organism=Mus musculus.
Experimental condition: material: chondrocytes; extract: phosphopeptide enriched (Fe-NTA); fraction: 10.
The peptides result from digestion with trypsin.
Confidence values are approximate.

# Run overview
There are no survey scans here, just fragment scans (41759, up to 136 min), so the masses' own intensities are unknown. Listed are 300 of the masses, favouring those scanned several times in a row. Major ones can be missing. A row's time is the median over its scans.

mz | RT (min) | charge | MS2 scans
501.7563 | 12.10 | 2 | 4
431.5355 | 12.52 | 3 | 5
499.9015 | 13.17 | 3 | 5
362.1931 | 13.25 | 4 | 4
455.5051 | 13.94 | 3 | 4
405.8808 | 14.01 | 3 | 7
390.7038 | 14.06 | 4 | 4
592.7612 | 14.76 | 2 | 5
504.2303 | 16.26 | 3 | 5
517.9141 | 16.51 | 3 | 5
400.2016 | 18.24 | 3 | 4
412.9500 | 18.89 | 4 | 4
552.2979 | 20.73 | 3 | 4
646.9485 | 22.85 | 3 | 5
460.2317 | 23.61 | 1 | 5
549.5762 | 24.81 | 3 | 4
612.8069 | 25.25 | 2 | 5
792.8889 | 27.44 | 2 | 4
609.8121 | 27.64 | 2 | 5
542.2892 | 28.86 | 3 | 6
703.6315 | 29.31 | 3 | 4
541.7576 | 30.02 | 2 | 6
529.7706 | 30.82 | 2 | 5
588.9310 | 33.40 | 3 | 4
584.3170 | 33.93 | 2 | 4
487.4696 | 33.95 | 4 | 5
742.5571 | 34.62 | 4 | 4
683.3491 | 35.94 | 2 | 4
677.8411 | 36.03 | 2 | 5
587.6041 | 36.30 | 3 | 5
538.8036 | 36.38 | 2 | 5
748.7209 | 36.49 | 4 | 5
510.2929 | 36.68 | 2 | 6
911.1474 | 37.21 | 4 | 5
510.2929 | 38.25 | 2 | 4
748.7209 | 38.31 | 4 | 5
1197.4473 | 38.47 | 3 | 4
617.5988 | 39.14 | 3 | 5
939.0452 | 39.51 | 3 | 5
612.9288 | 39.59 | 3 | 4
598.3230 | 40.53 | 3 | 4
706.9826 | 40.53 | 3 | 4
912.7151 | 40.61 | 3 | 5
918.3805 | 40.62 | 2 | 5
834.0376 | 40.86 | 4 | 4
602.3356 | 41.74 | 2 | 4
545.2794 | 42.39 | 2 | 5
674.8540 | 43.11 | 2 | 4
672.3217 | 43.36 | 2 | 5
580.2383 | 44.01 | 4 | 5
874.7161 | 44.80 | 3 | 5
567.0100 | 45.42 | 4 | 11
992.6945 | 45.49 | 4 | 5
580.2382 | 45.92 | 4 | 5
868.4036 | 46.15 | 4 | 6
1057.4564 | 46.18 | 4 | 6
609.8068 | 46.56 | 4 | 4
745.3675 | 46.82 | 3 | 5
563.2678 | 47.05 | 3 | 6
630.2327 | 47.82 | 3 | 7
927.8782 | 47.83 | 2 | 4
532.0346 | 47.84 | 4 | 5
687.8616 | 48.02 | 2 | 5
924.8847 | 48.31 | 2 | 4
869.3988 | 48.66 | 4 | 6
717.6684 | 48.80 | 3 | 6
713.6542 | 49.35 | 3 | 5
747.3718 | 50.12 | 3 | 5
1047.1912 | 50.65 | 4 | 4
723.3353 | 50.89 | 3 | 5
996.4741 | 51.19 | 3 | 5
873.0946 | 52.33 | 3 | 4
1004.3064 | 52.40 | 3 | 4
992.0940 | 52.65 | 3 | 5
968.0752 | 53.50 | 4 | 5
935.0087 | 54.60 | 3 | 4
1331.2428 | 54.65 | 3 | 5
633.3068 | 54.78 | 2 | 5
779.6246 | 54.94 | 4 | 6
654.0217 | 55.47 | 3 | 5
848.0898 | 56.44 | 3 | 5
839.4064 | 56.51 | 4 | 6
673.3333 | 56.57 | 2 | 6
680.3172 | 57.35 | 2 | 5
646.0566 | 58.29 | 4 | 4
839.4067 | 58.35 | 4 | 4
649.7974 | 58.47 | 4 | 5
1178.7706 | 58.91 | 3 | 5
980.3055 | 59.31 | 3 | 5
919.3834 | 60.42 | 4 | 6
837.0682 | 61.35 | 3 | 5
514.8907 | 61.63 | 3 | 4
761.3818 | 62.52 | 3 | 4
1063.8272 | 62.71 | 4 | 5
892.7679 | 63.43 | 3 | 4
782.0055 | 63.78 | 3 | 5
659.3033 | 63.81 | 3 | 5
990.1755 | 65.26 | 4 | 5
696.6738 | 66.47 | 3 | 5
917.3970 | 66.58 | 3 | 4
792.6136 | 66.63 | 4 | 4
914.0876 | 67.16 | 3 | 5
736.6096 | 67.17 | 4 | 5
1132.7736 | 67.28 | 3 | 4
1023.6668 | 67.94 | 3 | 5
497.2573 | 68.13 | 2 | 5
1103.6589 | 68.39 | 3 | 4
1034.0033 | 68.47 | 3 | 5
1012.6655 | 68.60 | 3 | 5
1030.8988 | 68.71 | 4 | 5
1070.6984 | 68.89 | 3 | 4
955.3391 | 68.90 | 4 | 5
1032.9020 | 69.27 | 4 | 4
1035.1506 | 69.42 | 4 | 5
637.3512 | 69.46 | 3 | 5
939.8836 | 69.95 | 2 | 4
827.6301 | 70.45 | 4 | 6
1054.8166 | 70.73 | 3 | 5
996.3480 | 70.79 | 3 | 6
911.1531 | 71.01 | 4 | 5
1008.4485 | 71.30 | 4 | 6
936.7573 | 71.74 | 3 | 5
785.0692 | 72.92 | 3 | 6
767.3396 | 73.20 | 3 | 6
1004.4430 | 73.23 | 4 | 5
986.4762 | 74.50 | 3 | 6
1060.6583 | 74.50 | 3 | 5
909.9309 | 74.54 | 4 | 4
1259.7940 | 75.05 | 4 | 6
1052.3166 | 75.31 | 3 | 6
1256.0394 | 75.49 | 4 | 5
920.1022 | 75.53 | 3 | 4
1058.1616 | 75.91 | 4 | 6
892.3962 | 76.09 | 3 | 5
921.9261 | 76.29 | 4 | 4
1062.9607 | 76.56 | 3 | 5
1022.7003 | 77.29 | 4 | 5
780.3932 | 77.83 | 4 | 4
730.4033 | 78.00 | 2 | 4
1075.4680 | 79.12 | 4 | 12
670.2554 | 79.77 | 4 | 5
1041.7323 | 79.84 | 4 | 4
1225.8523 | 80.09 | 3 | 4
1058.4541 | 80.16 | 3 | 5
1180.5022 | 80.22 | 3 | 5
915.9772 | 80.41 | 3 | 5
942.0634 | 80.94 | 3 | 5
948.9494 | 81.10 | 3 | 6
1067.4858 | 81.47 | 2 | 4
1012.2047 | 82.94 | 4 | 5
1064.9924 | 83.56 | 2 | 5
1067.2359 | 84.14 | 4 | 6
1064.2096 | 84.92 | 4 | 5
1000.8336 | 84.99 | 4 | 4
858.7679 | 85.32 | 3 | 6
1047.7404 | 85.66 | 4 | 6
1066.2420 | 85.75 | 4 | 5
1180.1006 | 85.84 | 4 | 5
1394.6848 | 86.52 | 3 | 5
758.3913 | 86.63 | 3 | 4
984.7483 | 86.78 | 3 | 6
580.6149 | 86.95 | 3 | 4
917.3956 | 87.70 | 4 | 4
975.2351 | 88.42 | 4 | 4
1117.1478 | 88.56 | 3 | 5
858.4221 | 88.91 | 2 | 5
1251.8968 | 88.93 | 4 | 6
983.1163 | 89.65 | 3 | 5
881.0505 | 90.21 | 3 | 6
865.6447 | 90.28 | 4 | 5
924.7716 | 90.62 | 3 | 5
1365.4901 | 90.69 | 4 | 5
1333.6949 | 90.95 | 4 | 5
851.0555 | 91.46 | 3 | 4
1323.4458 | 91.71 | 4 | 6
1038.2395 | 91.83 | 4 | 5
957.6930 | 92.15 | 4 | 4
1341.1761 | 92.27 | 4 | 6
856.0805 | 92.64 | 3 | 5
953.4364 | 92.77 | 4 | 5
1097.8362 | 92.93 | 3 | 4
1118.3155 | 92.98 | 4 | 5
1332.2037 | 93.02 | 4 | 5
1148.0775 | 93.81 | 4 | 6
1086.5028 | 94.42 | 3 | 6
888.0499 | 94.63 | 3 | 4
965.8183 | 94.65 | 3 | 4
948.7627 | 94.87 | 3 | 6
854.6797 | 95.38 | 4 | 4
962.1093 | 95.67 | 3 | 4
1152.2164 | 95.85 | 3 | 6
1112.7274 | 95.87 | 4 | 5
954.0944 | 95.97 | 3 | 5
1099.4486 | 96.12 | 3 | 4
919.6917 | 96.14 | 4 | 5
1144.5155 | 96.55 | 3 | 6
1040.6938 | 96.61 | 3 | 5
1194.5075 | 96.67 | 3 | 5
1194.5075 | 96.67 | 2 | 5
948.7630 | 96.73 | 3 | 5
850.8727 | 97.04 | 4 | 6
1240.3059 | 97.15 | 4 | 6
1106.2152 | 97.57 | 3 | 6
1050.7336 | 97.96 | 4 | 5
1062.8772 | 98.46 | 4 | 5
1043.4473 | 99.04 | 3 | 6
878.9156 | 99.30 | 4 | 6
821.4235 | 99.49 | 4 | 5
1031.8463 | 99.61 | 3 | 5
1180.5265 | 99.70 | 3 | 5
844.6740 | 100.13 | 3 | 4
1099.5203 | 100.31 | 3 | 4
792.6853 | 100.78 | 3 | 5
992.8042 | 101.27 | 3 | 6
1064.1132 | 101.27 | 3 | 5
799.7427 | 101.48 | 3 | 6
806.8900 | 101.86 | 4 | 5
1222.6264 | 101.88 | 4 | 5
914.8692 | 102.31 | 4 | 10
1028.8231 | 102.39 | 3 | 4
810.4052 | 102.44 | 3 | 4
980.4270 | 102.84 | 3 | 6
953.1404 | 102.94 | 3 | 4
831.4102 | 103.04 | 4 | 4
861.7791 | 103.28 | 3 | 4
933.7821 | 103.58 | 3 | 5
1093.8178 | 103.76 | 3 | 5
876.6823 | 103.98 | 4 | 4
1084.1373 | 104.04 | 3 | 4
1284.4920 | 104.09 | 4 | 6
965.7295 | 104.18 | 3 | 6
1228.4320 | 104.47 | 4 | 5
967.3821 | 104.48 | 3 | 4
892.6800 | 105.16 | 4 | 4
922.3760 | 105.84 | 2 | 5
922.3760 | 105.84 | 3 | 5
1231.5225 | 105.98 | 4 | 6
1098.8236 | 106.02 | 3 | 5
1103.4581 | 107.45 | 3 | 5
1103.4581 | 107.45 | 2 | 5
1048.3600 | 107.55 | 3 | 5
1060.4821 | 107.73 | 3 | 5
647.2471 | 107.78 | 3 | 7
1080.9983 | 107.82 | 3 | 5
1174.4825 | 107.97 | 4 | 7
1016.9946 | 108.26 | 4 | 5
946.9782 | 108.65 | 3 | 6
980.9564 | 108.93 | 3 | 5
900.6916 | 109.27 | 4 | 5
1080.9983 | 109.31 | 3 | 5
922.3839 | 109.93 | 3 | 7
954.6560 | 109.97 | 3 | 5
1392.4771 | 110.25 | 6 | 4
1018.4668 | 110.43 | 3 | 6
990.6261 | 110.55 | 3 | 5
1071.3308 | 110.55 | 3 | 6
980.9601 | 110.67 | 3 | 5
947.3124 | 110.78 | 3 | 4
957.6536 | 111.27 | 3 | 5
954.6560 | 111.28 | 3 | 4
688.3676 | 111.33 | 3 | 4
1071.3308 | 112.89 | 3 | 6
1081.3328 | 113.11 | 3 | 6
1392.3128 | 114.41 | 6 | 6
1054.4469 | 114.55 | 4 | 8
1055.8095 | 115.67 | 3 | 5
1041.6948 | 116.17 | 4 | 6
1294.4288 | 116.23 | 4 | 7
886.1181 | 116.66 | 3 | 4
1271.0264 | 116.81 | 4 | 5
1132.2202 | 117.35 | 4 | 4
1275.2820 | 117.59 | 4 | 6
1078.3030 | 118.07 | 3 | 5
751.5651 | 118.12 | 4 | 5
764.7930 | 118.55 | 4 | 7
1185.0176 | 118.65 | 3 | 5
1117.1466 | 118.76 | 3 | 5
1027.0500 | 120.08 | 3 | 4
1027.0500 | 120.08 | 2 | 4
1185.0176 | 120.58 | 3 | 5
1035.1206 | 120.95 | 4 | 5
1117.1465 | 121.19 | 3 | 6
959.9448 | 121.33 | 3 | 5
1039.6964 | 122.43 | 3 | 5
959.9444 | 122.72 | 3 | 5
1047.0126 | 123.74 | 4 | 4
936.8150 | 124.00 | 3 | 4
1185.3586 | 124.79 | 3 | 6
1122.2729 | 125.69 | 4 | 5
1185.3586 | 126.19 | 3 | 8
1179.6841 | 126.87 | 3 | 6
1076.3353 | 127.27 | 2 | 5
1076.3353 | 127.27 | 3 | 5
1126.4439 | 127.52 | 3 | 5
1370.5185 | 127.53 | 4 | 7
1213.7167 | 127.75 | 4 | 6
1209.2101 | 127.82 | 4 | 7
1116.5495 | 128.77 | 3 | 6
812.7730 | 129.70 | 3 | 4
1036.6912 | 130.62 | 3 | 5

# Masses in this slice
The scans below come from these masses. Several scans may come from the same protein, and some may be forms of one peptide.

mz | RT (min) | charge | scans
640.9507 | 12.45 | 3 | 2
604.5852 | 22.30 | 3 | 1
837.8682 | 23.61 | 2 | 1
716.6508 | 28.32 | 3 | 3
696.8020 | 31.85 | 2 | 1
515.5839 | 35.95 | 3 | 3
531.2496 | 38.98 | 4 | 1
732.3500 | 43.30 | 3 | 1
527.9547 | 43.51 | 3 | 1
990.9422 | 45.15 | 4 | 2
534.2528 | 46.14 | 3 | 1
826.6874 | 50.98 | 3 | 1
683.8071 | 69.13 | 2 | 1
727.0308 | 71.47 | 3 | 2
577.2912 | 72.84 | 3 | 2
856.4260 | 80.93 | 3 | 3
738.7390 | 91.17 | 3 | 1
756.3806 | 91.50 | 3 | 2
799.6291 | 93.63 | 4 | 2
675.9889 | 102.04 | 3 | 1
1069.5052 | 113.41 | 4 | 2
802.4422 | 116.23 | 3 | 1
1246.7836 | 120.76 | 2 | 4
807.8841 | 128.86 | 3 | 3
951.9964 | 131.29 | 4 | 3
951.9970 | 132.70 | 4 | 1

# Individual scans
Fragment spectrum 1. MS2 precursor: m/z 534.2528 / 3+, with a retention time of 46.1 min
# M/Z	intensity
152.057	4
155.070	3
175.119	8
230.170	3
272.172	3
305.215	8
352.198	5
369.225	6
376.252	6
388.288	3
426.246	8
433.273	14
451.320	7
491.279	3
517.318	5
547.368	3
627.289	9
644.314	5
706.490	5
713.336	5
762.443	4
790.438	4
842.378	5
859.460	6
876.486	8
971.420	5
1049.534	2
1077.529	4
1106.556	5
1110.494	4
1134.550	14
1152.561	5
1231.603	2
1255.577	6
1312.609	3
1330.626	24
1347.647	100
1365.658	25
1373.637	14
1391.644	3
Fragment assignments: 175.119: y1 | 272.172: y2 | 369.225: y3 | 352.198: y3-NH3 | 1134.550: b9-H3PO4 | 1231.603: b10-H3PO4 | 305.215: intact tag
Proposed peptide: [+304.2071]-DPAPGES[+79.9663]GHPPR
Est. probability: 0.85

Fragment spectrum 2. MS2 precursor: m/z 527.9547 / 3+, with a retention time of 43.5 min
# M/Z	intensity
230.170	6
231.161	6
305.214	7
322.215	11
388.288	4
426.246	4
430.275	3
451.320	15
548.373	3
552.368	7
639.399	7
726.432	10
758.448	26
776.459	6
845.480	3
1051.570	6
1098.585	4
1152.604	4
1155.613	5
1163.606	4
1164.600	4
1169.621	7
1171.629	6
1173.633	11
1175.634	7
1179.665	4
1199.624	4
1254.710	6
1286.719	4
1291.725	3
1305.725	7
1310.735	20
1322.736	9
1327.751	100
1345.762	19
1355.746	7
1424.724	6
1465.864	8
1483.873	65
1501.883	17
Fragment assignments: 451.320: y1 | 552.368: y2 | 639.399: y3 | 726.432: y4 | 231.161: b1++ | 322.215: b3-H3PO4++ | 758.448: b4-H3PO4 | 845.480: b5-H3PO4 | 305.214: intact tag
Proposed peptide: [+304.2071]-RLS[+79.9663]DSSTK[+304.2071]
Est. probability: 0.95

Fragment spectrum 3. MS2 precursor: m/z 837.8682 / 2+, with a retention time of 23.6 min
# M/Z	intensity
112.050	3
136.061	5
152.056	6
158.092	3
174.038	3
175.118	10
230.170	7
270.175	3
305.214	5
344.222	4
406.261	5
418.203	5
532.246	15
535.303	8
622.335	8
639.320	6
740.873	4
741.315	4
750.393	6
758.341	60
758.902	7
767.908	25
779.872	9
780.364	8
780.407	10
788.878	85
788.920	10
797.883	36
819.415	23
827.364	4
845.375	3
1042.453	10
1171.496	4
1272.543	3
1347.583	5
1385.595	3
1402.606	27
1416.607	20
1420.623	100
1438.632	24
Fragment assignments: 175.118: y1 | 418.203: y4 | 532.246: y5 | 758.341: y7 | 406.261: b1 | 535.303: b2 | 622.335: b3 | 750.393: b4 | 158.092: y1-NH3 | 741.315: y7-NH3 | 827.364: y8-H3PO4 | 1042.453: y10-H3PO4 | 1171.496: y11-H3PO4 | 819.415: b5-H3PO4 | 788.878: prec-H3PO4++ | 305.214: intact tag
Proposed peptide: [+304.2071]-TESQS[+79.9663]PENGGER
Est. probability: 0.99

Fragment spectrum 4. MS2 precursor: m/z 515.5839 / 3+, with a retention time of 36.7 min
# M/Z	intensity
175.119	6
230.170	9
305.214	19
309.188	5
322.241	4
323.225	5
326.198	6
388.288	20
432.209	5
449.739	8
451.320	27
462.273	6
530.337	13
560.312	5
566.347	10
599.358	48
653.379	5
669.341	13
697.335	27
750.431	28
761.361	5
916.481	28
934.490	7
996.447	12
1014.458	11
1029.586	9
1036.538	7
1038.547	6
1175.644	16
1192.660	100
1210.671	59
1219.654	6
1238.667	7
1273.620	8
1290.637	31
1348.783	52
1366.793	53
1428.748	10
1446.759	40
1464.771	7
Fragment assignments: 451.320: y1 | 566.347: y2 | 653.379: y3 | 750.431: y4 | 530.337: b2-H3PO4 | 697.335: b3-H3PO4 | 996.447: b6-H3PO4 | 305.214: intact tag
Proposed peptide: [+304.2071]-S[+79.9663]RS[+79.9663]PSDK[+304.2071]
Est. probability: 0.99

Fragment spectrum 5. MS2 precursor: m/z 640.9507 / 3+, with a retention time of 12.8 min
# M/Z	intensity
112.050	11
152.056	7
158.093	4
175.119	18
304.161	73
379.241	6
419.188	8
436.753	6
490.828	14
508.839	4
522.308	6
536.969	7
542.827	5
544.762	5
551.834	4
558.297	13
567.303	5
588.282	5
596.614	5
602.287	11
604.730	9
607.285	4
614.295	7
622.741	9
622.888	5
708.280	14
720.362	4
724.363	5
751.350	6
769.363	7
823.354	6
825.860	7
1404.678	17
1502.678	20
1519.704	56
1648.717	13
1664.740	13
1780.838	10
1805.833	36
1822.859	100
Fragment assignments: 175.119: y1 | 304.161: y2 | 419.188: y3 | 708.280: y6 | 607.285: b7++ | 158.093: y1-NH3 | 379.241: b4-H3PO4++ | 436.753: b5-H3PO4++ | 558.297: b7-H3PO4++ | 1404.678: b10-H3PO4 | 1519.704: b11-H3PO4
Proposed peptide: [+304.2071]-RAS[+79.9663]RDQDSSDDER
Est. probability: 0.99

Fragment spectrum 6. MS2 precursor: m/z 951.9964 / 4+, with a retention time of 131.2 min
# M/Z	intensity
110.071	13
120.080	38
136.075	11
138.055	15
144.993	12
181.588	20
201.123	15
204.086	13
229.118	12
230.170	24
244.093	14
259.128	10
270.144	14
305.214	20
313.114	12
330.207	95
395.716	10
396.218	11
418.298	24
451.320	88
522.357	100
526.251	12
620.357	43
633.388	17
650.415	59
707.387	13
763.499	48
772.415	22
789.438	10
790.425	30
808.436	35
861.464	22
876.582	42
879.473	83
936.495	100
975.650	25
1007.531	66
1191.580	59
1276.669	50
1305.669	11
Fragment assignments: 451.320: y1 | 522.357: y2 | 650.415: y3 | 763.499: y4 | 876.582: y5 | 975.650: y6 | 418.298: b1 | 620.357: b3 | 707.387: b4 | 808.436: b5 | 879.473: b6 | 936.495: b7 | 1007.531: b8 | 633.388: y3-NH3 | 790.425: b5-H2O | 861.464: b6-H2O | 1191.580: b10-H3PO4 | 201.123: int(IS) | 229.118: int(LD) | 244.093: int(DQ) | 305.214: intact tag
Proposed peptide: [+304.2071]-LSDSTAGADS[+79.9663]LLDISSEADQQDLLVLLQAK[+304.2071]
Est. probability: 0.65
Runners-up: [+304.2071]-LSDSTAGADSLLDIS[+79.9663]SEADQQDLLVLLQAK[+304.2071], 0.15; [+304.2071]-LSDSTAGADSLLDISS[+79.9663]EADQQDLLVLLQAK[+304.2071], 0.10
These differ only in where the modification sits.

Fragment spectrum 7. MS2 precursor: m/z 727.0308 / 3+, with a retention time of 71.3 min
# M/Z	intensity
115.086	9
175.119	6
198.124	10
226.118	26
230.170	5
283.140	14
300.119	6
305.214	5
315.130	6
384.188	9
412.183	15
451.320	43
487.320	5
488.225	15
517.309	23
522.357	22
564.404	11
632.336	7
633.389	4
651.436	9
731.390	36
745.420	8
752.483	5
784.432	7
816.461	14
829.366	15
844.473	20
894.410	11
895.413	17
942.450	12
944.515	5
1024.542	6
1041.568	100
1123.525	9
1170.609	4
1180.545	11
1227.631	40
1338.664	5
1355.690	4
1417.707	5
Fragment assignments: 451.320: y1 | 522.357: y2 | 829.366: b4 | 942.450: b5 | 633.389: y3-NH3 | 487.320: b2-H3PO4 | 731.390: b4-H3PO4 | 844.473: b5-H3PO4 | 300.119: int(PSD) | 305.214: intact tag
Proposed peptide: [+304.2071]-S[+79.9663]LEDIPSDSSNQAK[+304.2071]
Est. probability: 0.90

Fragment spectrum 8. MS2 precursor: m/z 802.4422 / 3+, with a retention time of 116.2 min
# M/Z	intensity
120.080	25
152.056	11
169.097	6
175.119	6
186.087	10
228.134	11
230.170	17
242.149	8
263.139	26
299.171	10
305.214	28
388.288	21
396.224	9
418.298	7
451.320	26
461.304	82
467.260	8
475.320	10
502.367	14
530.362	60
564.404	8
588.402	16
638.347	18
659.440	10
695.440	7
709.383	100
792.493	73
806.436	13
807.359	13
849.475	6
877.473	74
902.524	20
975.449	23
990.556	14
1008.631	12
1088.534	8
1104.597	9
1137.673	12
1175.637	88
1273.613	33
Fragment assignments: 263.139: y2 | 695.440: y3 | 792.493: y4 | 807.359: b4 | 975.449: b6 | 1088.534: b7 | 1273.613: b9 | 638.347: b3-H3PO4 | 709.383: b4-H3PO4 | 806.436: b5-H3PO4 | 877.473: b6-H3PO4 | 990.556: b7-H3PO4 | 1104.597: b8-H3PO4 | 1175.637: b9-H3PO4 | 169.097: int(AP) | 186.087: int(NA) | 228.134: int(IN) | 242.149: int(IQ) | 299.171: int(AIN) | 396.224: int(PAIN) | 467.260: int(PAINA) | 502.367: int(PK[+304.2071]-CO) | 530.362: int(PK[+304.2071]) | 120.080: immonium F | 305.214: intact tag
Proposed peptide: [+304.2071]-TYS[+79.9663]APAINAIQVPK[+304.2071]PF
Est. probability: 0.85
Runners-up: [+304.2071]-T[+79.9663]YSAPAINAIQVPK[+304.2071]PF, 0.10
These differ only in where the modification sits.

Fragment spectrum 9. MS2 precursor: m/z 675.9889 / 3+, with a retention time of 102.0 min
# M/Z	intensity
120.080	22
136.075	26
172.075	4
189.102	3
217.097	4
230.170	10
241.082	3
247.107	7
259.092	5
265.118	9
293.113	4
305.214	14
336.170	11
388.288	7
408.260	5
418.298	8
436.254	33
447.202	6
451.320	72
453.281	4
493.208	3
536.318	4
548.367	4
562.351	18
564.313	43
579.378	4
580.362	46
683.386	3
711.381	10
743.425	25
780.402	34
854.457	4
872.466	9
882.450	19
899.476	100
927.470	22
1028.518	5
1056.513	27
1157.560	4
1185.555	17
Fragment assignments: 451.320: y1 | 580.362: y2 | 743.425: y3 | 872.466: y4 | 436.254: b1 | 564.313: b2 | 711.381: b3 | 562.351: y2-H2O | 854.457: y4-H2O | 780.402: b4-H3PO4 | 927.470: b5-H3PO4 | 1056.513: b6-H3PO4 | 1185.555: b7-H3PO4 | 408.260: a1 | 536.318: a2 | 683.386: a3 | 241.082: int(EE-H2O) | 259.092: int(EE) | 265.118: int(EY-CO) | 293.113: int(EY) | 120.080: immonium F | 136.075: immonium Y | 305.214: intact tag
Proposed peptide: [+304.2071]-MQFS[+79.9663]FEEYEK[+304.2071]
Est. probability: 0.99

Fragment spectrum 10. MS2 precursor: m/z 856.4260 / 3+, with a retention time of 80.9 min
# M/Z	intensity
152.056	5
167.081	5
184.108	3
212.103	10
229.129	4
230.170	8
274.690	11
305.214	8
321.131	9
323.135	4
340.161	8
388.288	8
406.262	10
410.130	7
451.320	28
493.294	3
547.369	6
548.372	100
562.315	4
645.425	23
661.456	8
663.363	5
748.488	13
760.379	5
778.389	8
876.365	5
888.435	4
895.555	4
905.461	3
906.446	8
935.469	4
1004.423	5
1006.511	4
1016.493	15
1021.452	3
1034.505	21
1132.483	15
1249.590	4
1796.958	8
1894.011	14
Fragment assignments: 451.320: y1 | 548.372: y2 | 274.690: y2++ | 661.456: y3 | 748.488: y4 | 895.555: y5 | 406.262: b1 | 493.294: b2 | 876.365: b5 | 1004.423: b6 | 1132.483: b7 | 562.315: b3-H3PO4 | 663.363: b4-H3PO4 | 778.389: b5-H3PO4 | 906.446: b6-H3PO4 | 1034.505: b7-H3PO4 | 184.108: int(PN-CO) | 212.103: int(PN) | 340.161: int(QPN) | 305.214: intact tag
Proposed peptide: [+304.2071]-TSS[+79.9663]TDQQPNQSNFSLPK[+304.2071]
Est. probability: 0.80
Runners-up: [+304.2071]-TSST[+79.9663]DQQPNQSNFSLPK[+304.2071], 0.15
These differ only in where the modification sits.

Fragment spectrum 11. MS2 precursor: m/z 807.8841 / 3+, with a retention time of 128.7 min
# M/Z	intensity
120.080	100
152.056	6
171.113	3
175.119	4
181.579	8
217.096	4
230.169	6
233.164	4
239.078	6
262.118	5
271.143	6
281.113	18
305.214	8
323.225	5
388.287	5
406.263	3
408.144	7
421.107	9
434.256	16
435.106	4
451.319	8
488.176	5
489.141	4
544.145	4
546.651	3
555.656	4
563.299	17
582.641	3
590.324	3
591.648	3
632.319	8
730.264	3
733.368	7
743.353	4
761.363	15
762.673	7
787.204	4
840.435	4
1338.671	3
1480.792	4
Fragment assignments: no assignments
Proposed peptide: unassigned

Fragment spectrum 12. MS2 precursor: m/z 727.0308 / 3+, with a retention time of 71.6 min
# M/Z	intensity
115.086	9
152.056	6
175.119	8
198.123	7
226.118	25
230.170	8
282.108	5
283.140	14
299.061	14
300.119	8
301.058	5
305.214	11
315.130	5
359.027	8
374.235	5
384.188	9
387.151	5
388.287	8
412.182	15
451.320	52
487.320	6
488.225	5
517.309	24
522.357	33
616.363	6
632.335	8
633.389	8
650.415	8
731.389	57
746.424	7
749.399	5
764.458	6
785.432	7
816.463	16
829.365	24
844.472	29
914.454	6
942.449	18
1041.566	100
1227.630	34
The same precursor as scan 7 and at about the same time. Shared peaks include that scan's b4, b5, y1 and y2.
Fragment assignments: 451.320: y1 | 522.357: y2 | 650.415: y3 | 764.458: y4 | 829.365: b4 | 942.449: b5 | 633.389: y3-NH3 | 487.320: b2-H3PO4 | 616.363: b3-H3PO4 | 731.389: b4-H3PO4 | 844.472: b5-H3PO4 | 914.454: a5 | 282.108: int(PSD-H2O) | 300.119: int(PSD) | 387.151: int(PSDS) | 305.214: intact tag
Proposed peptide: [+304.2071]-S[+79.9663]LEDIPSDSSNQAK[+304.2071]
Est. probability: 0.99

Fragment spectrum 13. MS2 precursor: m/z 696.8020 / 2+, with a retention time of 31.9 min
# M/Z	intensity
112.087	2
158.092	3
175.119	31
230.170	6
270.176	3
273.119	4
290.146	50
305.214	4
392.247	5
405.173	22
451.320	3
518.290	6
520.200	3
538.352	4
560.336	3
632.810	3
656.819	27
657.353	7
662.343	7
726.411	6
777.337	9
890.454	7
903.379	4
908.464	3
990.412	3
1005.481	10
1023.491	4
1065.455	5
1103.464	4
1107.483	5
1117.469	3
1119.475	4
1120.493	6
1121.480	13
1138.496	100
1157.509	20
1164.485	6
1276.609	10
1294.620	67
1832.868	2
Fragment assignments: 175.119: y1 | 290.146: y2 | 405.173: y3 | 520.200: y4 | 777.337: y7 | 392.247: b1 | 1103.464: b8 | 158.092: y1-NH3 | 273.119: y2-NH3 | 903.379: y9-H3PO4 | 518.290: b3-H3PO4 | 662.343: b5-H3PO4 | 890.454: b7-H3PO4 | 1005.481: b8-H3PO4 | 112.087: immonium R-NH3 | 305.214: intact tag
Proposed peptide: [+304.2071]-SGS[+79.9663]GSIDDDR
Est. probability: 0.98

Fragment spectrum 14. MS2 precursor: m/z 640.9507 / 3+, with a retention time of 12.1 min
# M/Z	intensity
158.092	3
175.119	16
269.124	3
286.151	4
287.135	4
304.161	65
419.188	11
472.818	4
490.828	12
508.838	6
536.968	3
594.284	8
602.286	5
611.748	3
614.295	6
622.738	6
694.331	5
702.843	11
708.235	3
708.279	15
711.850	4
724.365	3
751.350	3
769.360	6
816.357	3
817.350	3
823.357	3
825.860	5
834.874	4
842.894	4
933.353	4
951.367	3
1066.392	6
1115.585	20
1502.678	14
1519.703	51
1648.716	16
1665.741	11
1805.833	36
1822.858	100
Same precursor as scan 5. The peaks in common include scan 5's y1, y2, y3 and y6.
Fragment assignments: 175.119: y1 | 304.161: y2 | 419.188: y3 | 708.279: y6 | 951.367: y8 | 1066.392: y9 | 611.748: y10++ | 158.092: y1-NH3 | 286.151: y2-H2O | 287.135: y2-NH3 | 933.353: y8-H2O | 1115.585: b7-H3PO4 | 702.843: b10-H3PO4++ | 1519.703: b11-H3PO4
Proposed peptide: [+304.2071]-RAS[+79.9663]RDQDSSDDER
Est. probability: 0.99

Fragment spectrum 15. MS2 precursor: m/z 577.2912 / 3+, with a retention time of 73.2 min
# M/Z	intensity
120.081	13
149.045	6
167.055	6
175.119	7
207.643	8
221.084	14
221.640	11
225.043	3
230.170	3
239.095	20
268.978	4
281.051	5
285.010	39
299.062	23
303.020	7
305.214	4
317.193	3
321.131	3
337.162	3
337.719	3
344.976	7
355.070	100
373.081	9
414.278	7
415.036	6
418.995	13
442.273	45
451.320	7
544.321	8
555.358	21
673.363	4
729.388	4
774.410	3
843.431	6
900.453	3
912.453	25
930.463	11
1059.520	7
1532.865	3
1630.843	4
Fragment assignments: 175.119: y1 | 317.193: y3 | 544.321: y5 | 673.363: y6 | 774.410: y7 | 442.273: b1 | 221.640: b1++ | 555.358: b2 | 843.431: y8-H3PO4 | 930.463: y9-H3PO4 | 729.388: b11-H3PO4++ | 414.278: a1 | 120.081: immonium F | 305.214: intact tag
Proposed peptide: [+304.2071]-HLFSS[+79.9663]TENLAAR
Est. probability: 0.70
Runners-up: [+304.2071]-HLFS[+79.9663]STENLAAR, 0.25
These differ only in where the modification sits.

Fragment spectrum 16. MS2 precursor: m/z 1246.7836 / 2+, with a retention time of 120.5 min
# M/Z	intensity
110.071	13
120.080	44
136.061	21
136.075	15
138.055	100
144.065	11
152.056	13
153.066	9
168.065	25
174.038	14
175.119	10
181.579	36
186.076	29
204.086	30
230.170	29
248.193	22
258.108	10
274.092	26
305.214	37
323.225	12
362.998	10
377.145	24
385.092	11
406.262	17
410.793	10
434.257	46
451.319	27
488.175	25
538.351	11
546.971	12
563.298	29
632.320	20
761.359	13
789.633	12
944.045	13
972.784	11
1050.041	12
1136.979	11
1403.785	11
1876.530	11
Fragment assignments: no assignments
Proposed peptide: none found

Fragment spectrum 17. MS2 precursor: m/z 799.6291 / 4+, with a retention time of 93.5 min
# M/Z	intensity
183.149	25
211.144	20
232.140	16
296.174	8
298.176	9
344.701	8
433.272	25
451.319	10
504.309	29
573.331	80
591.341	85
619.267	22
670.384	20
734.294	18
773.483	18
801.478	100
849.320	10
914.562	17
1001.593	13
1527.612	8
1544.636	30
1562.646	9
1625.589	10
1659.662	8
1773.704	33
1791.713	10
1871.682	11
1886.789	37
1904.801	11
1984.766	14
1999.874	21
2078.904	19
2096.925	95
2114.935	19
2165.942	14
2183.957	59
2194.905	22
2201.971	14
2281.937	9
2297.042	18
Fragment assignments: 232.140: y2 | 619.267: y5 | 734.294: y6 | 849.320: y7 | 1871.682: y15 | 1984.766: y16 | 2194.905: y18 | 2281.937: y19 | 433.272: b1 | 504.309: b2 | 591.341: b3 | 801.478: b5 | 914.562: b6 | 1001.593: b7 | 1544.636: y13-H3PO4 | 1625.589: y13-NH3 | 1659.662: y14-H3PO4 | 1773.704: y15-H3PO4 | 1886.789: y16-H3PO4 | 1999.874: y17-H3PO4 | 2096.925: y18-H3PO4 | 2183.957: y19-H3PO4 | 2297.042: y20-H3PO4 | 573.331: b3-H2O | 670.384: b4-H2O | 773.483: a5 | 183.149: int(PL-CO) | 211.144: int(PL) | 298.176: int(SPL)
Proposed peptide: [+304.2071]-QASPLISPLLNDQAC[+57.0215]PRT[+79.9663]DDEEEGR
Est. probability: 0.95

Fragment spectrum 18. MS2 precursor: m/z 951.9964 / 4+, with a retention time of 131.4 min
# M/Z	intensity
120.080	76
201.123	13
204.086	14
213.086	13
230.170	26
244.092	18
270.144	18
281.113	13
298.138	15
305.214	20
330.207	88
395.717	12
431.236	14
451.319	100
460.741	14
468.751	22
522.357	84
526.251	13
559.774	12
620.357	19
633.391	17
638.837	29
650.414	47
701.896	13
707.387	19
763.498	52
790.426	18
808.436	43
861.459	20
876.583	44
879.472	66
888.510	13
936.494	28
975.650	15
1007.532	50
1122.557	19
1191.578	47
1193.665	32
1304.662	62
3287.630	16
Fragment assignments: 451.319: y1 | 522.357: y2 | 650.414: y3 | 763.498: y4 | 876.583: y5 | 975.650: y6 | 620.357: b3 | 707.387: b4 | 808.436: b5 | 879.472: b6 | 936.494: b7 | 1007.532: b8 | 1122.557: b9 | 633.391: y3-NH3 | 790.426: b5-H2O | 861.459: b6-H2O | 1191.578: b10-H3PO4 | 1304.662: b11-H3PO4 | 201.123: int(IS) | 244.092: int(DQ) | 305.214: intact tag
Proposed peptide: [+304.2071]-LSDSTAGADS[+79.9663]LLDISSEADQQDLLVLLQAK[+304.2071]
Est. probability: 0.70
Runners-up: [+304.2071]-LSDSTAGADSLLDIS[+79.9663]SEADQQDLLVLLQAK[+304.2071], 0.15; [+304.2071]-LSDSTAGADSLLDISS[+79.9663]EADQQDLLVLLQAK[+304.2071], 0.15
These differ only in where the modification sits.

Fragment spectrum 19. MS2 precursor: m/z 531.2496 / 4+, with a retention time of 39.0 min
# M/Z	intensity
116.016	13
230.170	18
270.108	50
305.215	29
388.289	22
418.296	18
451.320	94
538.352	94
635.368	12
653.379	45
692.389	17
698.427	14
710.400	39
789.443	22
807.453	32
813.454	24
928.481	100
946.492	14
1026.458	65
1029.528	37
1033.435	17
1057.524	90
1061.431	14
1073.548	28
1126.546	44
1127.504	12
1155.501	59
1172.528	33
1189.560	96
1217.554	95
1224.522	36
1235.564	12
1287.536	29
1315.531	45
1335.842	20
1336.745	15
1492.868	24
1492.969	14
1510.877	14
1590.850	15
Fragment assignments: 451.320: y1 | 538.352: y2 | 653.379: y3 | 710.400: y4 | 807.453: y5 | 1026.458: b6 | 1155.501: b7 | 1315.531: b8 | 635.368: y3-H2O | 692.389: y4-H2O | 789.443: y5-H2O | 698.427: b4-H3PO4 | 813.454: b5-H3PO4 | 928.481: b6-H3PO4 | 1057.524: b7-H3PO4 | 1217.554: b8-H3PO4 | 1127.504: a7 | 1287.536: a8 | 270.108: int(PGD) | 305.215: intact tag
Proposed peptide: [+304.2071]-RPAS[+79.9663]DDEC[+57.0215]PGDSK[+304.2071]
Est. probability: 0.99

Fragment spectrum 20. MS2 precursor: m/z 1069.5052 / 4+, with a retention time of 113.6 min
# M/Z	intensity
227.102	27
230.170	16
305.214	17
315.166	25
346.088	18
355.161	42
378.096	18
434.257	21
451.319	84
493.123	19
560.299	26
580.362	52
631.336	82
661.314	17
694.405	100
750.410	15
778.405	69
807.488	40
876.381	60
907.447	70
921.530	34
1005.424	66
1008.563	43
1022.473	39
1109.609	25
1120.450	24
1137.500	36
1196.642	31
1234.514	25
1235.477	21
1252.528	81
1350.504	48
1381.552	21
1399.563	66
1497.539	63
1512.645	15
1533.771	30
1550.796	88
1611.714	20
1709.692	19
Fragment assignments: 451.319: y1 | 580.362: y2 | 694.405: y3 | 807.488: y4 | 921.530: y5 | 1008.563: y6 | 1109.609: y7 | 1196.642: y8 | 1550.796: y11 | 434.257: b1 | 876.381: b5 | 1005.424: b6 | 1120.450: b7 | 1235.477: b8 | 1350.504: b9 | 1497.539: b10 | 1709.692: b12 | 1533.771: y11-NH3 | 560.299: b3-H3PO4 | 631.336: b4-H3PO4 | 778.405: b5-H3PO4 | 907.447: b6-H3PO4 | 1022.473: b7-H3PO4 | 1137.500: b8-H3PO4 | 1252.528: b9-H3PO4 | 1399.563: b10-H3PO4 | 1512.645: b11-H3PO4 | 1611.714: b12-H3PO4 | 227.102: int(EP) | 315.166: int(SNL) | 346.088: int(DDD) | 355.161: int(PEQ) | 378.096: int(DDM[+15.9949]) | 493.123: int(DDDM[+15.9949]) | 305.214: intact tag
Proposed peptide: [+304.2071]-EGS[+79.9663]AFEDDDM[+15.9949]LVSTSASNLLLEPEQSTSNLNEK[+304.2071]
Est. probability: 0.99

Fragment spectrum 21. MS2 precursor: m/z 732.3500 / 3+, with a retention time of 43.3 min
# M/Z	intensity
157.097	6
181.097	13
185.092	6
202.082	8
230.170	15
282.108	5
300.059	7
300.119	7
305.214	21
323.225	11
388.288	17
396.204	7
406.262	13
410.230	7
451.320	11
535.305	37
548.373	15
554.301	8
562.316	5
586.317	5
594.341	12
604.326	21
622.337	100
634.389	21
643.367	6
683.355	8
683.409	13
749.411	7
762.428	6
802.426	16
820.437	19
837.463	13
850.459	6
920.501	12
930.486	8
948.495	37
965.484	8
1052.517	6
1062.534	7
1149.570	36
Fragment assignments: 300.059: y2 | 406.262: b1 | 535.305: b2 | 622.337: b3 | 820.437: b5 | 948.495: b6 | 202.082: y2-H3PO4 | 634.389: y3-H3PO4 | 749.411: y4-H3PO4 | 850.459: y5-H3PO4 | 965.484: y6-H3PO4 | 1052.517: y7-H3PO4 | 1149.570: y8-H3PO4 | 604.326: b3-H2O | 802.426: b5-H2O | 930.486: b6-H2O | 594.341: a3 | 920.501: a6 | 157.097: int(SP-CO) | 185.092: int(SP) | 282.108: int(PSD-H2O) | 300.119: int(PSD) | 305.214: intact tag
Proposed peptide: [+304.2071]-TESPTQPSDTDK[+304.2071]NS[+79.9663]
Est. probability: 0.99

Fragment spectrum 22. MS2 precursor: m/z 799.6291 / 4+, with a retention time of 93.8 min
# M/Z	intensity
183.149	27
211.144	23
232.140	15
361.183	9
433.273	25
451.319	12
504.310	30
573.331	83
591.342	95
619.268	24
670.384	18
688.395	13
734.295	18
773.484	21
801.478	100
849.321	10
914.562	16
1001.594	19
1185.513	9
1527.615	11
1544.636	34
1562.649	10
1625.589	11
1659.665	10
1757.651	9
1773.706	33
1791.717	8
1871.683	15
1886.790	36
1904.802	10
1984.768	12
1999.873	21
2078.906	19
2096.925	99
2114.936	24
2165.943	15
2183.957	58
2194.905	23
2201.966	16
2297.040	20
Same precursor as scan 17 and at about the same time. The peaks in common include scan 17's b7, y2, y5, y6, y7, y15, y16 and y18.
Fragment assignments: 232.140: y2 | 361.183: y3 | 619.268: y5 | 734.295: y6 | 849.321: y7 | 1757.651: y14 | 1871.683: y15 | 1984.768: y16 | 2194.905: y18 | 433.273: b1 | 504.310: b2 | 591.342: b3 | 688.395: b4 | 801.478: b5 | 914.562: b6 | 1001.594: b7 | 1185.513: y10-H3PO4 | 1544.636: y13-H3PO4 | 1625.589: y13-NH3 | 1659.665: y14-H3PO4 | 1773.706: y15-H3PO4 | 1886.790: y16-H3PO4 | 1999.873: y17-H3PO4 | 2096.925: y18-H3PO4 | 2183.957: y19-H3PO4 | 2297.040: y20-H3PO4 | 573.331: b3-H2O | 670.384: b4-H2O | 773.484: a5 | 183.149: int(PL-CO) | 211.144: int(PL)
Proposed peptide: [+304.2071]-QASPLISPLLNDQAC[+57.0215]PRT[+79.9663]DDEEEGR
Est. probability: 0.98

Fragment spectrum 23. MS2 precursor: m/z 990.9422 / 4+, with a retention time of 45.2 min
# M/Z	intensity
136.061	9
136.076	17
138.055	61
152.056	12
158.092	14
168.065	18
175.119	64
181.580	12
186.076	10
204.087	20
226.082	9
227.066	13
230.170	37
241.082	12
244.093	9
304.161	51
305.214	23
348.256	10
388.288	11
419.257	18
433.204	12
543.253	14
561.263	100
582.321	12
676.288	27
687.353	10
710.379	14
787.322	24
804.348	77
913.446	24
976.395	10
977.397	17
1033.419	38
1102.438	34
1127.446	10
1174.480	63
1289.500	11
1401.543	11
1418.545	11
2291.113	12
Fragment assignments: 175.119: y1 | 304.161: y2 | 433.204: y3 | 561.263: y4 | 676.288: y5 | 804.348: y6 | 976.395: y8 | 1033.419: y9 | 158.092: y1-NH3 | 543.253: y4-H2O | 787.322: y6-NH3 | 1102.438: y10-H3PO4 | 244.093: int(DQ) | 305.214: intact tag
Proposed peptide: [+304.2071]-EK[+304.2071]EK[+304.2071]EEEEEEEDEDAS[+79.9663]GGDQDQEER
Est. probability: 0.90

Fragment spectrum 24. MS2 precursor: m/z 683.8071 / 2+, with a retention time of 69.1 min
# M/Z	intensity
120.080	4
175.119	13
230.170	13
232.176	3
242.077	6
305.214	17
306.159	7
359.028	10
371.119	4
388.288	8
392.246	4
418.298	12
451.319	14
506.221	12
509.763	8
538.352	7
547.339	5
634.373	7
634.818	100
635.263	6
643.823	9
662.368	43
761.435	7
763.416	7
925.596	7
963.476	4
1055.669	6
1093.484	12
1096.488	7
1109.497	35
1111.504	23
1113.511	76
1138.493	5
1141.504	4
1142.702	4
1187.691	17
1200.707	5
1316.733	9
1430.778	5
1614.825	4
Fragment assignments: 175.119: y1 | 306.159: y2 | 392.246: b1 | 634.373: b3 | 763.416: b4 | 506.221: y4-H3PO4 | 635.263: y5-H3PO4 | 963.476: b6-H3PO4 | 634.818: prec-H3PO4++ | 305.214: intact tag
Proposed peptide: [+304.2071]-SLEEMS[+79.9663]MR
Est. probability: 0.99

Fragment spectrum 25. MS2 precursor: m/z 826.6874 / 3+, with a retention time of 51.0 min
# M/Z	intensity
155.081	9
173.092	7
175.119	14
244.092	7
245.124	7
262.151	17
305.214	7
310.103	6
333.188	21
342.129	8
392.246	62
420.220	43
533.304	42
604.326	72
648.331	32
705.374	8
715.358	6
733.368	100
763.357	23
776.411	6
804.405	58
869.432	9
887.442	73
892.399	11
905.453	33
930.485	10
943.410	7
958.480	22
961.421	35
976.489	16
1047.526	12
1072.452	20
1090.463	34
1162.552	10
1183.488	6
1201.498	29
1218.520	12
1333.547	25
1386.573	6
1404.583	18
Fragment assignments: 175.119: y1 | 262.151: y2 | 333.188: y3 | 420.220: y4 | 533.304: y5 | 648.331: y6 | 763.357: y7 | 892.399: y8 | 392.246: b1 | 604.326: b3 | 733.368: b4 | 804.405: b5 | 905.453: b6 | 976.489: b7 | 1047.526: b8 | 1162.552: b9 | 245.124: y2-NH3 | 961.421: y9-H3PO4 | 1090.463: y10-H3PO4 | 1218.520: y11-H3PO4 | 1333.547: y12-H3PO4 | 1404.583: y13-H3PO4 | 715.358: b4-H2O | 887.442: b6-H2O | 958.480: b7-H2O | 705.374: a4 | 776.411: a5 | 155.081: int(AT-H2O) | 173.092: int(AT) | 244.092: int(DQ) | 342.129: int(PDE) | 305.214: intact tag
Proposed peptide: [+304.2071]-SPDEATAADQES[+79.9663]EDDLSASR
Est. probability: 0.99

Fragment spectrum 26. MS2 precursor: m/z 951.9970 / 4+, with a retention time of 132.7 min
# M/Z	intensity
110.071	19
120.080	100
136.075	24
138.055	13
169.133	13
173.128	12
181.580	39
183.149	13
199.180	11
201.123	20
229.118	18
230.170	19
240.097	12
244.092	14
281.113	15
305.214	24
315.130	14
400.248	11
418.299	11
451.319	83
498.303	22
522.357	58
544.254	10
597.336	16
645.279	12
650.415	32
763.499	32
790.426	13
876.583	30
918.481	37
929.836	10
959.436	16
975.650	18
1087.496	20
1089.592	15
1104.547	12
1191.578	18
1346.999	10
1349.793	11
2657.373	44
Fragment assignments: 451.319: y1 | 522.357: y2 | 650.415: y3 | 763.499: y4 | 876.583: y5 | 975.650: y6 | 418.299: b1 | 959.436: b6 | 1087.496: b8 | 790.426: b5-H3PO4 | 918.481: b7-H3PO4 | 1104.547: b9-H3PO4 | 1191.578: b10-H3PO4 | 173.128: int(SL-CO) | 201.123: int(SL) | 229.118: int(LD) | 244.092: int(DQ) | 315.130: int(ADQ) | 305.214: intact tag
Proposed peptide: [+304.2071]-LSDS[+79.9663]TAGADSLLDISSEADQQDLLVLLQAK[+304.2071]
Est. probability: 0.40
Runners-up: [+304.2071]-LS[+79.9663]DSTAGADSLLDISSEADQQDLLVLLQAK[+304.2071], 0.35; [+304.2071]-LSDST[+79.9663]AGADSLLDISSEADQQDLLVLLQAK[+304.2071], 0.10
These differ only in where the modification sits.

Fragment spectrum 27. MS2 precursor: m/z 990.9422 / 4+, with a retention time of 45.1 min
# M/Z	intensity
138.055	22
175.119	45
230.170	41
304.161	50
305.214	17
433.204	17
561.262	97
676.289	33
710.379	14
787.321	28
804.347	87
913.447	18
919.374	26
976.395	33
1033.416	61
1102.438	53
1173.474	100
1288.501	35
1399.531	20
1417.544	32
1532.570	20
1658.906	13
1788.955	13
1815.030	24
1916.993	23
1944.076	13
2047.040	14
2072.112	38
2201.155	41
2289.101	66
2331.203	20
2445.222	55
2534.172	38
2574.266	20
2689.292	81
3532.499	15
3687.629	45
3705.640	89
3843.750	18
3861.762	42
The same precursor as scan 23 and at about the same time. The peaks in common include that scan's y1, y2, y3, y4, y5, y6, y8 and y9.
Fragment assignments: 175.119: y1 | 304.161: y2 | 433.204: y3 | 561.262: y4 | 676.289: y5 | 804.347: y6 | 919.374: y7 | 976.395: y8 | 1033.416: y9 | 1815.030: b7 | 1944.076: b8 | 2331.203: b11 | 787.321: y6-NH3 | 1102.438: y10-H3PO4 | 1173.474: y11-H3PO4 | 1288.501: y12-H3PO4 | 1417.544: y13-H3PO4 | 1532.570: y14-H3PO4 | 305.214: intact tag
Proposed peptide: [+304.2071]-EK[+304.2071]EK[+304.2071]EEEEEEEDEDAS[+79.9663]GGDQDQEER
Est. probability: 0.99

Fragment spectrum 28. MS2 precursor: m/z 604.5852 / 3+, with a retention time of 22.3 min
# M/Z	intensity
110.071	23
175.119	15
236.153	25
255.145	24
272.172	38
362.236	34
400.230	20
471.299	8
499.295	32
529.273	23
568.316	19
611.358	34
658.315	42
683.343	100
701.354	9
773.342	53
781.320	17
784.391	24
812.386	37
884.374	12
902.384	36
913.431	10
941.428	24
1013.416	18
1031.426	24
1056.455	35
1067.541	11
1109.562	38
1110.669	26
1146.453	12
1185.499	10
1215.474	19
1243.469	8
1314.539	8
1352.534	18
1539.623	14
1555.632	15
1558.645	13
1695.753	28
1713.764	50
Fragment assignments: 175.119: y1 | 272.172: y2 | 400.230: y3 | 529.273: y4 | 658.315: y5 | 773.342: y6 | 902.384: y7 | 1031.426: y8 | 1146.453: y9 | 362.236: b1 | 499.295: b2 | 781.320: b4 | 255.145: y2-NH3 | 884.374: y7-H2O | 1013.416: y8-H2O | 1215.474: y10-H3PO4 | 1352.534: y11-H3PO4 | 568.316: b3-H3PO4 | 683.343: b4-H3PO4 | 812.386: b5-H3PO4 | 941.428: b6-H3PO4 | 1056.455: b7-H3PO4 | 1185.499: b8-H3PO4 | 1314.539: b9-H3PO4 | 471.299: a2 | 110.071: immonium H
Proposed peptide: [+304.2071]-GHS[+79.9663]DEEDEEQPR
Est. probability: 0.99

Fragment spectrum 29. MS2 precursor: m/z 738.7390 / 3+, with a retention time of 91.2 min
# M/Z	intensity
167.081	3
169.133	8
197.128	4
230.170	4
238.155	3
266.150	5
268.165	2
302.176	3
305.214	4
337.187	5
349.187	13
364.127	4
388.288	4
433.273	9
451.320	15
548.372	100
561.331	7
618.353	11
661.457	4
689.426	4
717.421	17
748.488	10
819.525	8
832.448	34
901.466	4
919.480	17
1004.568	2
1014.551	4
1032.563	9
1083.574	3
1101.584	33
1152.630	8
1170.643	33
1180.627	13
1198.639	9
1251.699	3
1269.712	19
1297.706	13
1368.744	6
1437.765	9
Fragment assignments: 451.320: y1 | 548.372: y2 | 661.457: y3 | 748.488: y4 | 819.525: y5 | 433.273: b1 | 561.331: b2 | 618.353: b3 | 717.421: b4 | 832.448: b5 | 919.480: b6 | 1032.563: b7 | 901.466: b6-H2O | 1014.551: b7-H2O | 1101.584: b8-H3PO4 | 1198.639: b9-H3PO4 | 1297.706: b10-H3PO4 | 1368.744: b11-H3PO4 | 689.426: a4 | 1004.568: a7 | 169.133: int(PV-CO) | 197.128: int(PV) | 268.165: int(PVA) | 364.127: int(S[+79.9663]PV) | 305.214: intact tag
Proposed peptide: [+304.2071]-QQGVDSLS[+79.9663]PVASLPK[+304.2071]
Est. probability: 0.99

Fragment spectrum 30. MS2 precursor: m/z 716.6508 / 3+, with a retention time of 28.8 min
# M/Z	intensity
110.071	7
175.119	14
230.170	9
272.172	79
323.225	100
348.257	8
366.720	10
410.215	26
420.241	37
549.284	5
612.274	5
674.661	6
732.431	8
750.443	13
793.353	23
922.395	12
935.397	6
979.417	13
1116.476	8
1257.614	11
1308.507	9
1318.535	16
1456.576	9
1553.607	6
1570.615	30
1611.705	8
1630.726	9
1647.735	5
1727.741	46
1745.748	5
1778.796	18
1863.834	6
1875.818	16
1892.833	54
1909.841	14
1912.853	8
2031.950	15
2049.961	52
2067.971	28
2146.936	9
Fragment assignments: no assignments
Proposed peptide: unknown

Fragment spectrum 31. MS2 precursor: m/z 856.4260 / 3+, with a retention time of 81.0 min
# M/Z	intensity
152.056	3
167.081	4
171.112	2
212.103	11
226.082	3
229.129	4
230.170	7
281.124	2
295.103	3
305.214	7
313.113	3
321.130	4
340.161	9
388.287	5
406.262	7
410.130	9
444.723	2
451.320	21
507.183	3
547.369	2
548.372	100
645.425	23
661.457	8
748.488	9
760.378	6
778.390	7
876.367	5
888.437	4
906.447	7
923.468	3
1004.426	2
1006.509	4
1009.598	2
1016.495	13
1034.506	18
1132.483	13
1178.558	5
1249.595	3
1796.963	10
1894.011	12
Fragment assignments: 451.320: y1 | 548.372: y2 | 661.457: y3 | 748.488: y4 | 1009.598: y6 | 406.262: b1 | 876.367: b5 | 1004.426: b6 | 1132.483: b7 | 778.390: b5-H3PO4 | 906.447: b6-H3PO4 | 1034.506: b7-H3PO4 | 212.103: int(PN) | 340.161: int(QPN) | 305.214: intact tag
Proposed peptide: [+304.2071]-TSS[+79.9663]TDQQPNQSNFSLPK[+304.2071]
Est. probability: 0.45
Runners-up: [+304.2071]-TS[+79.9663]STDQQPNQSNFSLPK[+304.2071], 0.35; [+304.2071]-TSST[+79.9663]DQQPNQSNFSLPK[+304.2071], 0.20
These differ only in where the modification sits.

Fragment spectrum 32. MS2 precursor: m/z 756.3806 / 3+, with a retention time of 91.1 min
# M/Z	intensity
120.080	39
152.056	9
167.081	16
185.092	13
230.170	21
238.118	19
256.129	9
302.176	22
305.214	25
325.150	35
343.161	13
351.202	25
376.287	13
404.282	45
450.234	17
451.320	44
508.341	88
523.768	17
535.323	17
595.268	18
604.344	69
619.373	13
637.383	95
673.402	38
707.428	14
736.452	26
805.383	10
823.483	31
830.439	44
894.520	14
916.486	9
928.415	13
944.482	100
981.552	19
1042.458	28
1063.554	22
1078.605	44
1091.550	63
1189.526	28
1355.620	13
Fragment assignments: 451.320: y1 | 508.341: y2 | 637.383: y3 | 736.452: y4 | 823.483: y5 | 894.520: y6 | 981.552: y7 | 1078.605: y8 | 404.282: b1 | 535.323: b2 | 928.415: b5 | 1042.458: b6 | 1189.526: b7 | 619.373: y3-H2O | 604.344: b3-H3PO4 | 830.439: b5-H3PO4 | 944.482: b6-H3PO4 | 1091.550: b7-H3PO4 | 376.287: a1 | 167.081: int(PS-H2O) | 185.092: int(PS) | 238.118: int(PSA-H2O) | 256.129: int(PSA) | 343.161: int(PSAS) | 120.080: immonium F | 305.214: intact tag
Proposed peptide: [+304.2071]-VMS[+79.9663]PENFPSASVEGK[+304.2071]
Est. probability: 0.99

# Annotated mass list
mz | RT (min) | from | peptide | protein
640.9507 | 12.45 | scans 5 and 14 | [+304.2071]-RAS[+79.9663]RDQDSSDDER | Dcaf8
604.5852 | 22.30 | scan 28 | [+304.2071]-GHS[+79.9663]DEEDEEQPR | Dcaf8
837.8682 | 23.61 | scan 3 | [+304.2071]-TESQS[+79.9663]PENGGER | Chd9
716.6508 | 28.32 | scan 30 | not assigned | -
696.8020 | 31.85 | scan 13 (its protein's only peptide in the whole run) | [+304.2071]-SGS[+79.9663]GSIDDDR | Gigyf2 (rests on one peptide)
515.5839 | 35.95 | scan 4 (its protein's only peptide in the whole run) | [+304.2071]-S[+79.9663]RS[+79.9663]PSDK[+304.2071] | Ddx46 (rests on one peptide)
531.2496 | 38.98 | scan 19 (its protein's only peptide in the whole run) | [+304.2071]-RPAS[+79.9663]DDEC[+57.0215]PGDSK[+304.2071] | Uhrf2 (rests on one peptide)
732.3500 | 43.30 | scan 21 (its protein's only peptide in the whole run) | [+304.2071]-TESPTQPSDTDK[+304.2071]NS[+79.9663] | Utp15 (rests on one peptide)
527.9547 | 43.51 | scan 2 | [+304.2071]-RLS[+79.9663]DSSTK[+304.2071] | Rab11fip1
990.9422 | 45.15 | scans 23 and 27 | [+304.2071]-EK[+304.2071]EK[+304.2071]EEEEEEEDEDAS[+79.9663]GGDQDQEER | Rad21
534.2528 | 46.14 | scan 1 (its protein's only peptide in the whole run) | [+304.2071]-DPAPGES[+79.9663]GHPPR | Uncharacterized protein (Q3UVN2) (rests on one peptide)
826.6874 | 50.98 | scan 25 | [+304.2071]-SPDEATAADQES[+79.9663]EDDLSASR | Farp1
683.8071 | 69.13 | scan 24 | [+304.2071]-SLEEMS[+79.9663]MR | Myo18a
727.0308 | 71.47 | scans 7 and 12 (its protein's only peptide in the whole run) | [+304.2071]-S[+79.9663]LEDIPSDSSNQAK[+304.2071] | Sytl2 (rests on one peptide)
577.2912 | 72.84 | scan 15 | [+304.2071]-HLFSS[+79.9663]TENLAAR (site uncertain) | Rab11fip1
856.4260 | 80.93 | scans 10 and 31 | [+304.2071]-TSS[+79.9663]TDQQPNQSNFSLPK[+304.2071] (site uncertain) | Rab11fip1
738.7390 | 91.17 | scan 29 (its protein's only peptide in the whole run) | [+304.2071]-QQGVDSLS[+79.9663]PVASLPK[+304.2071] | Zmym2 (or a close relative) (rests on one peptide)
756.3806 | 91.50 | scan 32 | [+304.2071]-VMS[+79.9663]PENFPSASVEGK[+304.2071] | Chd9
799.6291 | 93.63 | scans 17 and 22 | [+304.2071]-QASPLISPLLNDQAC[+57.0215]PRT[+79.9663]DDEEEGR | Farp1
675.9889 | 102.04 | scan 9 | [+304.2071]-MQFS[+79.9663]FEEYEK[+304.2071] | Iqsec2
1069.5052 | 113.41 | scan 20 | [+304.2071]-EGS[+79.9663]AFEDDDM[+15.9949]LVSTSASNLLLEPEQSTSNLNEK[+304.2071] | Rad21
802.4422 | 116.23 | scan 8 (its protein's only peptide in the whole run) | [+304.2071]-TYS[+79.9663]APAINAIQVPK[+304.2071]PF (site uncertain) | Osbpl3 (rests on one peptide)
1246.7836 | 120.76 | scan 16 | not assigned | -
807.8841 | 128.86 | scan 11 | not assigned | -
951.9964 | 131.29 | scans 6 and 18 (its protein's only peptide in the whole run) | [+304.2071]-LSDSTAGADS[+79.9663]LLDISSEADQQDLLVLLQAK[+304.2071] (site uncertain) | Rai14 (rests on one peptide)
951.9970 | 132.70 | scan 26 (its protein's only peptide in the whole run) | [+304.2071]-LSDS[+79.9663]TAGADSLLDISSEADQQDLLVLLQAK[+304.2071] (site uncertain) | Rai14 (rests on one peptide)

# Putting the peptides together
- Scans 2, 10, 15 and 31: 3 peptides of Rab11 family-interacting protein 1 (Rab11fip1, Q9D620). These scans cover residues 280-296, 354-365 and 381-388 of its 645 residues.
- Scans 3 and 32: 2 peptides of Chromodomain-helicase-DNA-binding protein 9 (Chd9, Q8BYH8). These scans cover residues 547-561 and 2746-2757 of its 2885 residues.
- Scans 5, 14 and 28: 2 peptides of DDB1- and CUL4-associated factor 8 (Dcaf8, Q8N7N5). These scans cover residues 98-109 and 116-128 of its 591 residues.
- Scans 17, 22 and 25: 2 peptides of FERM, ARHGEF and pleckstrin domain-containing protein 1 (Farp1, F8VPU2). These scans cover residues 510-534 and 881-900 of its 1048 residues.
- Scans 20, 23 and 27: 2 peptides of Double-strand-break repair protein rad21 homolog (Rad21, Q61550). These scans cover residues 173-205 and 534-558 of its 635 residues.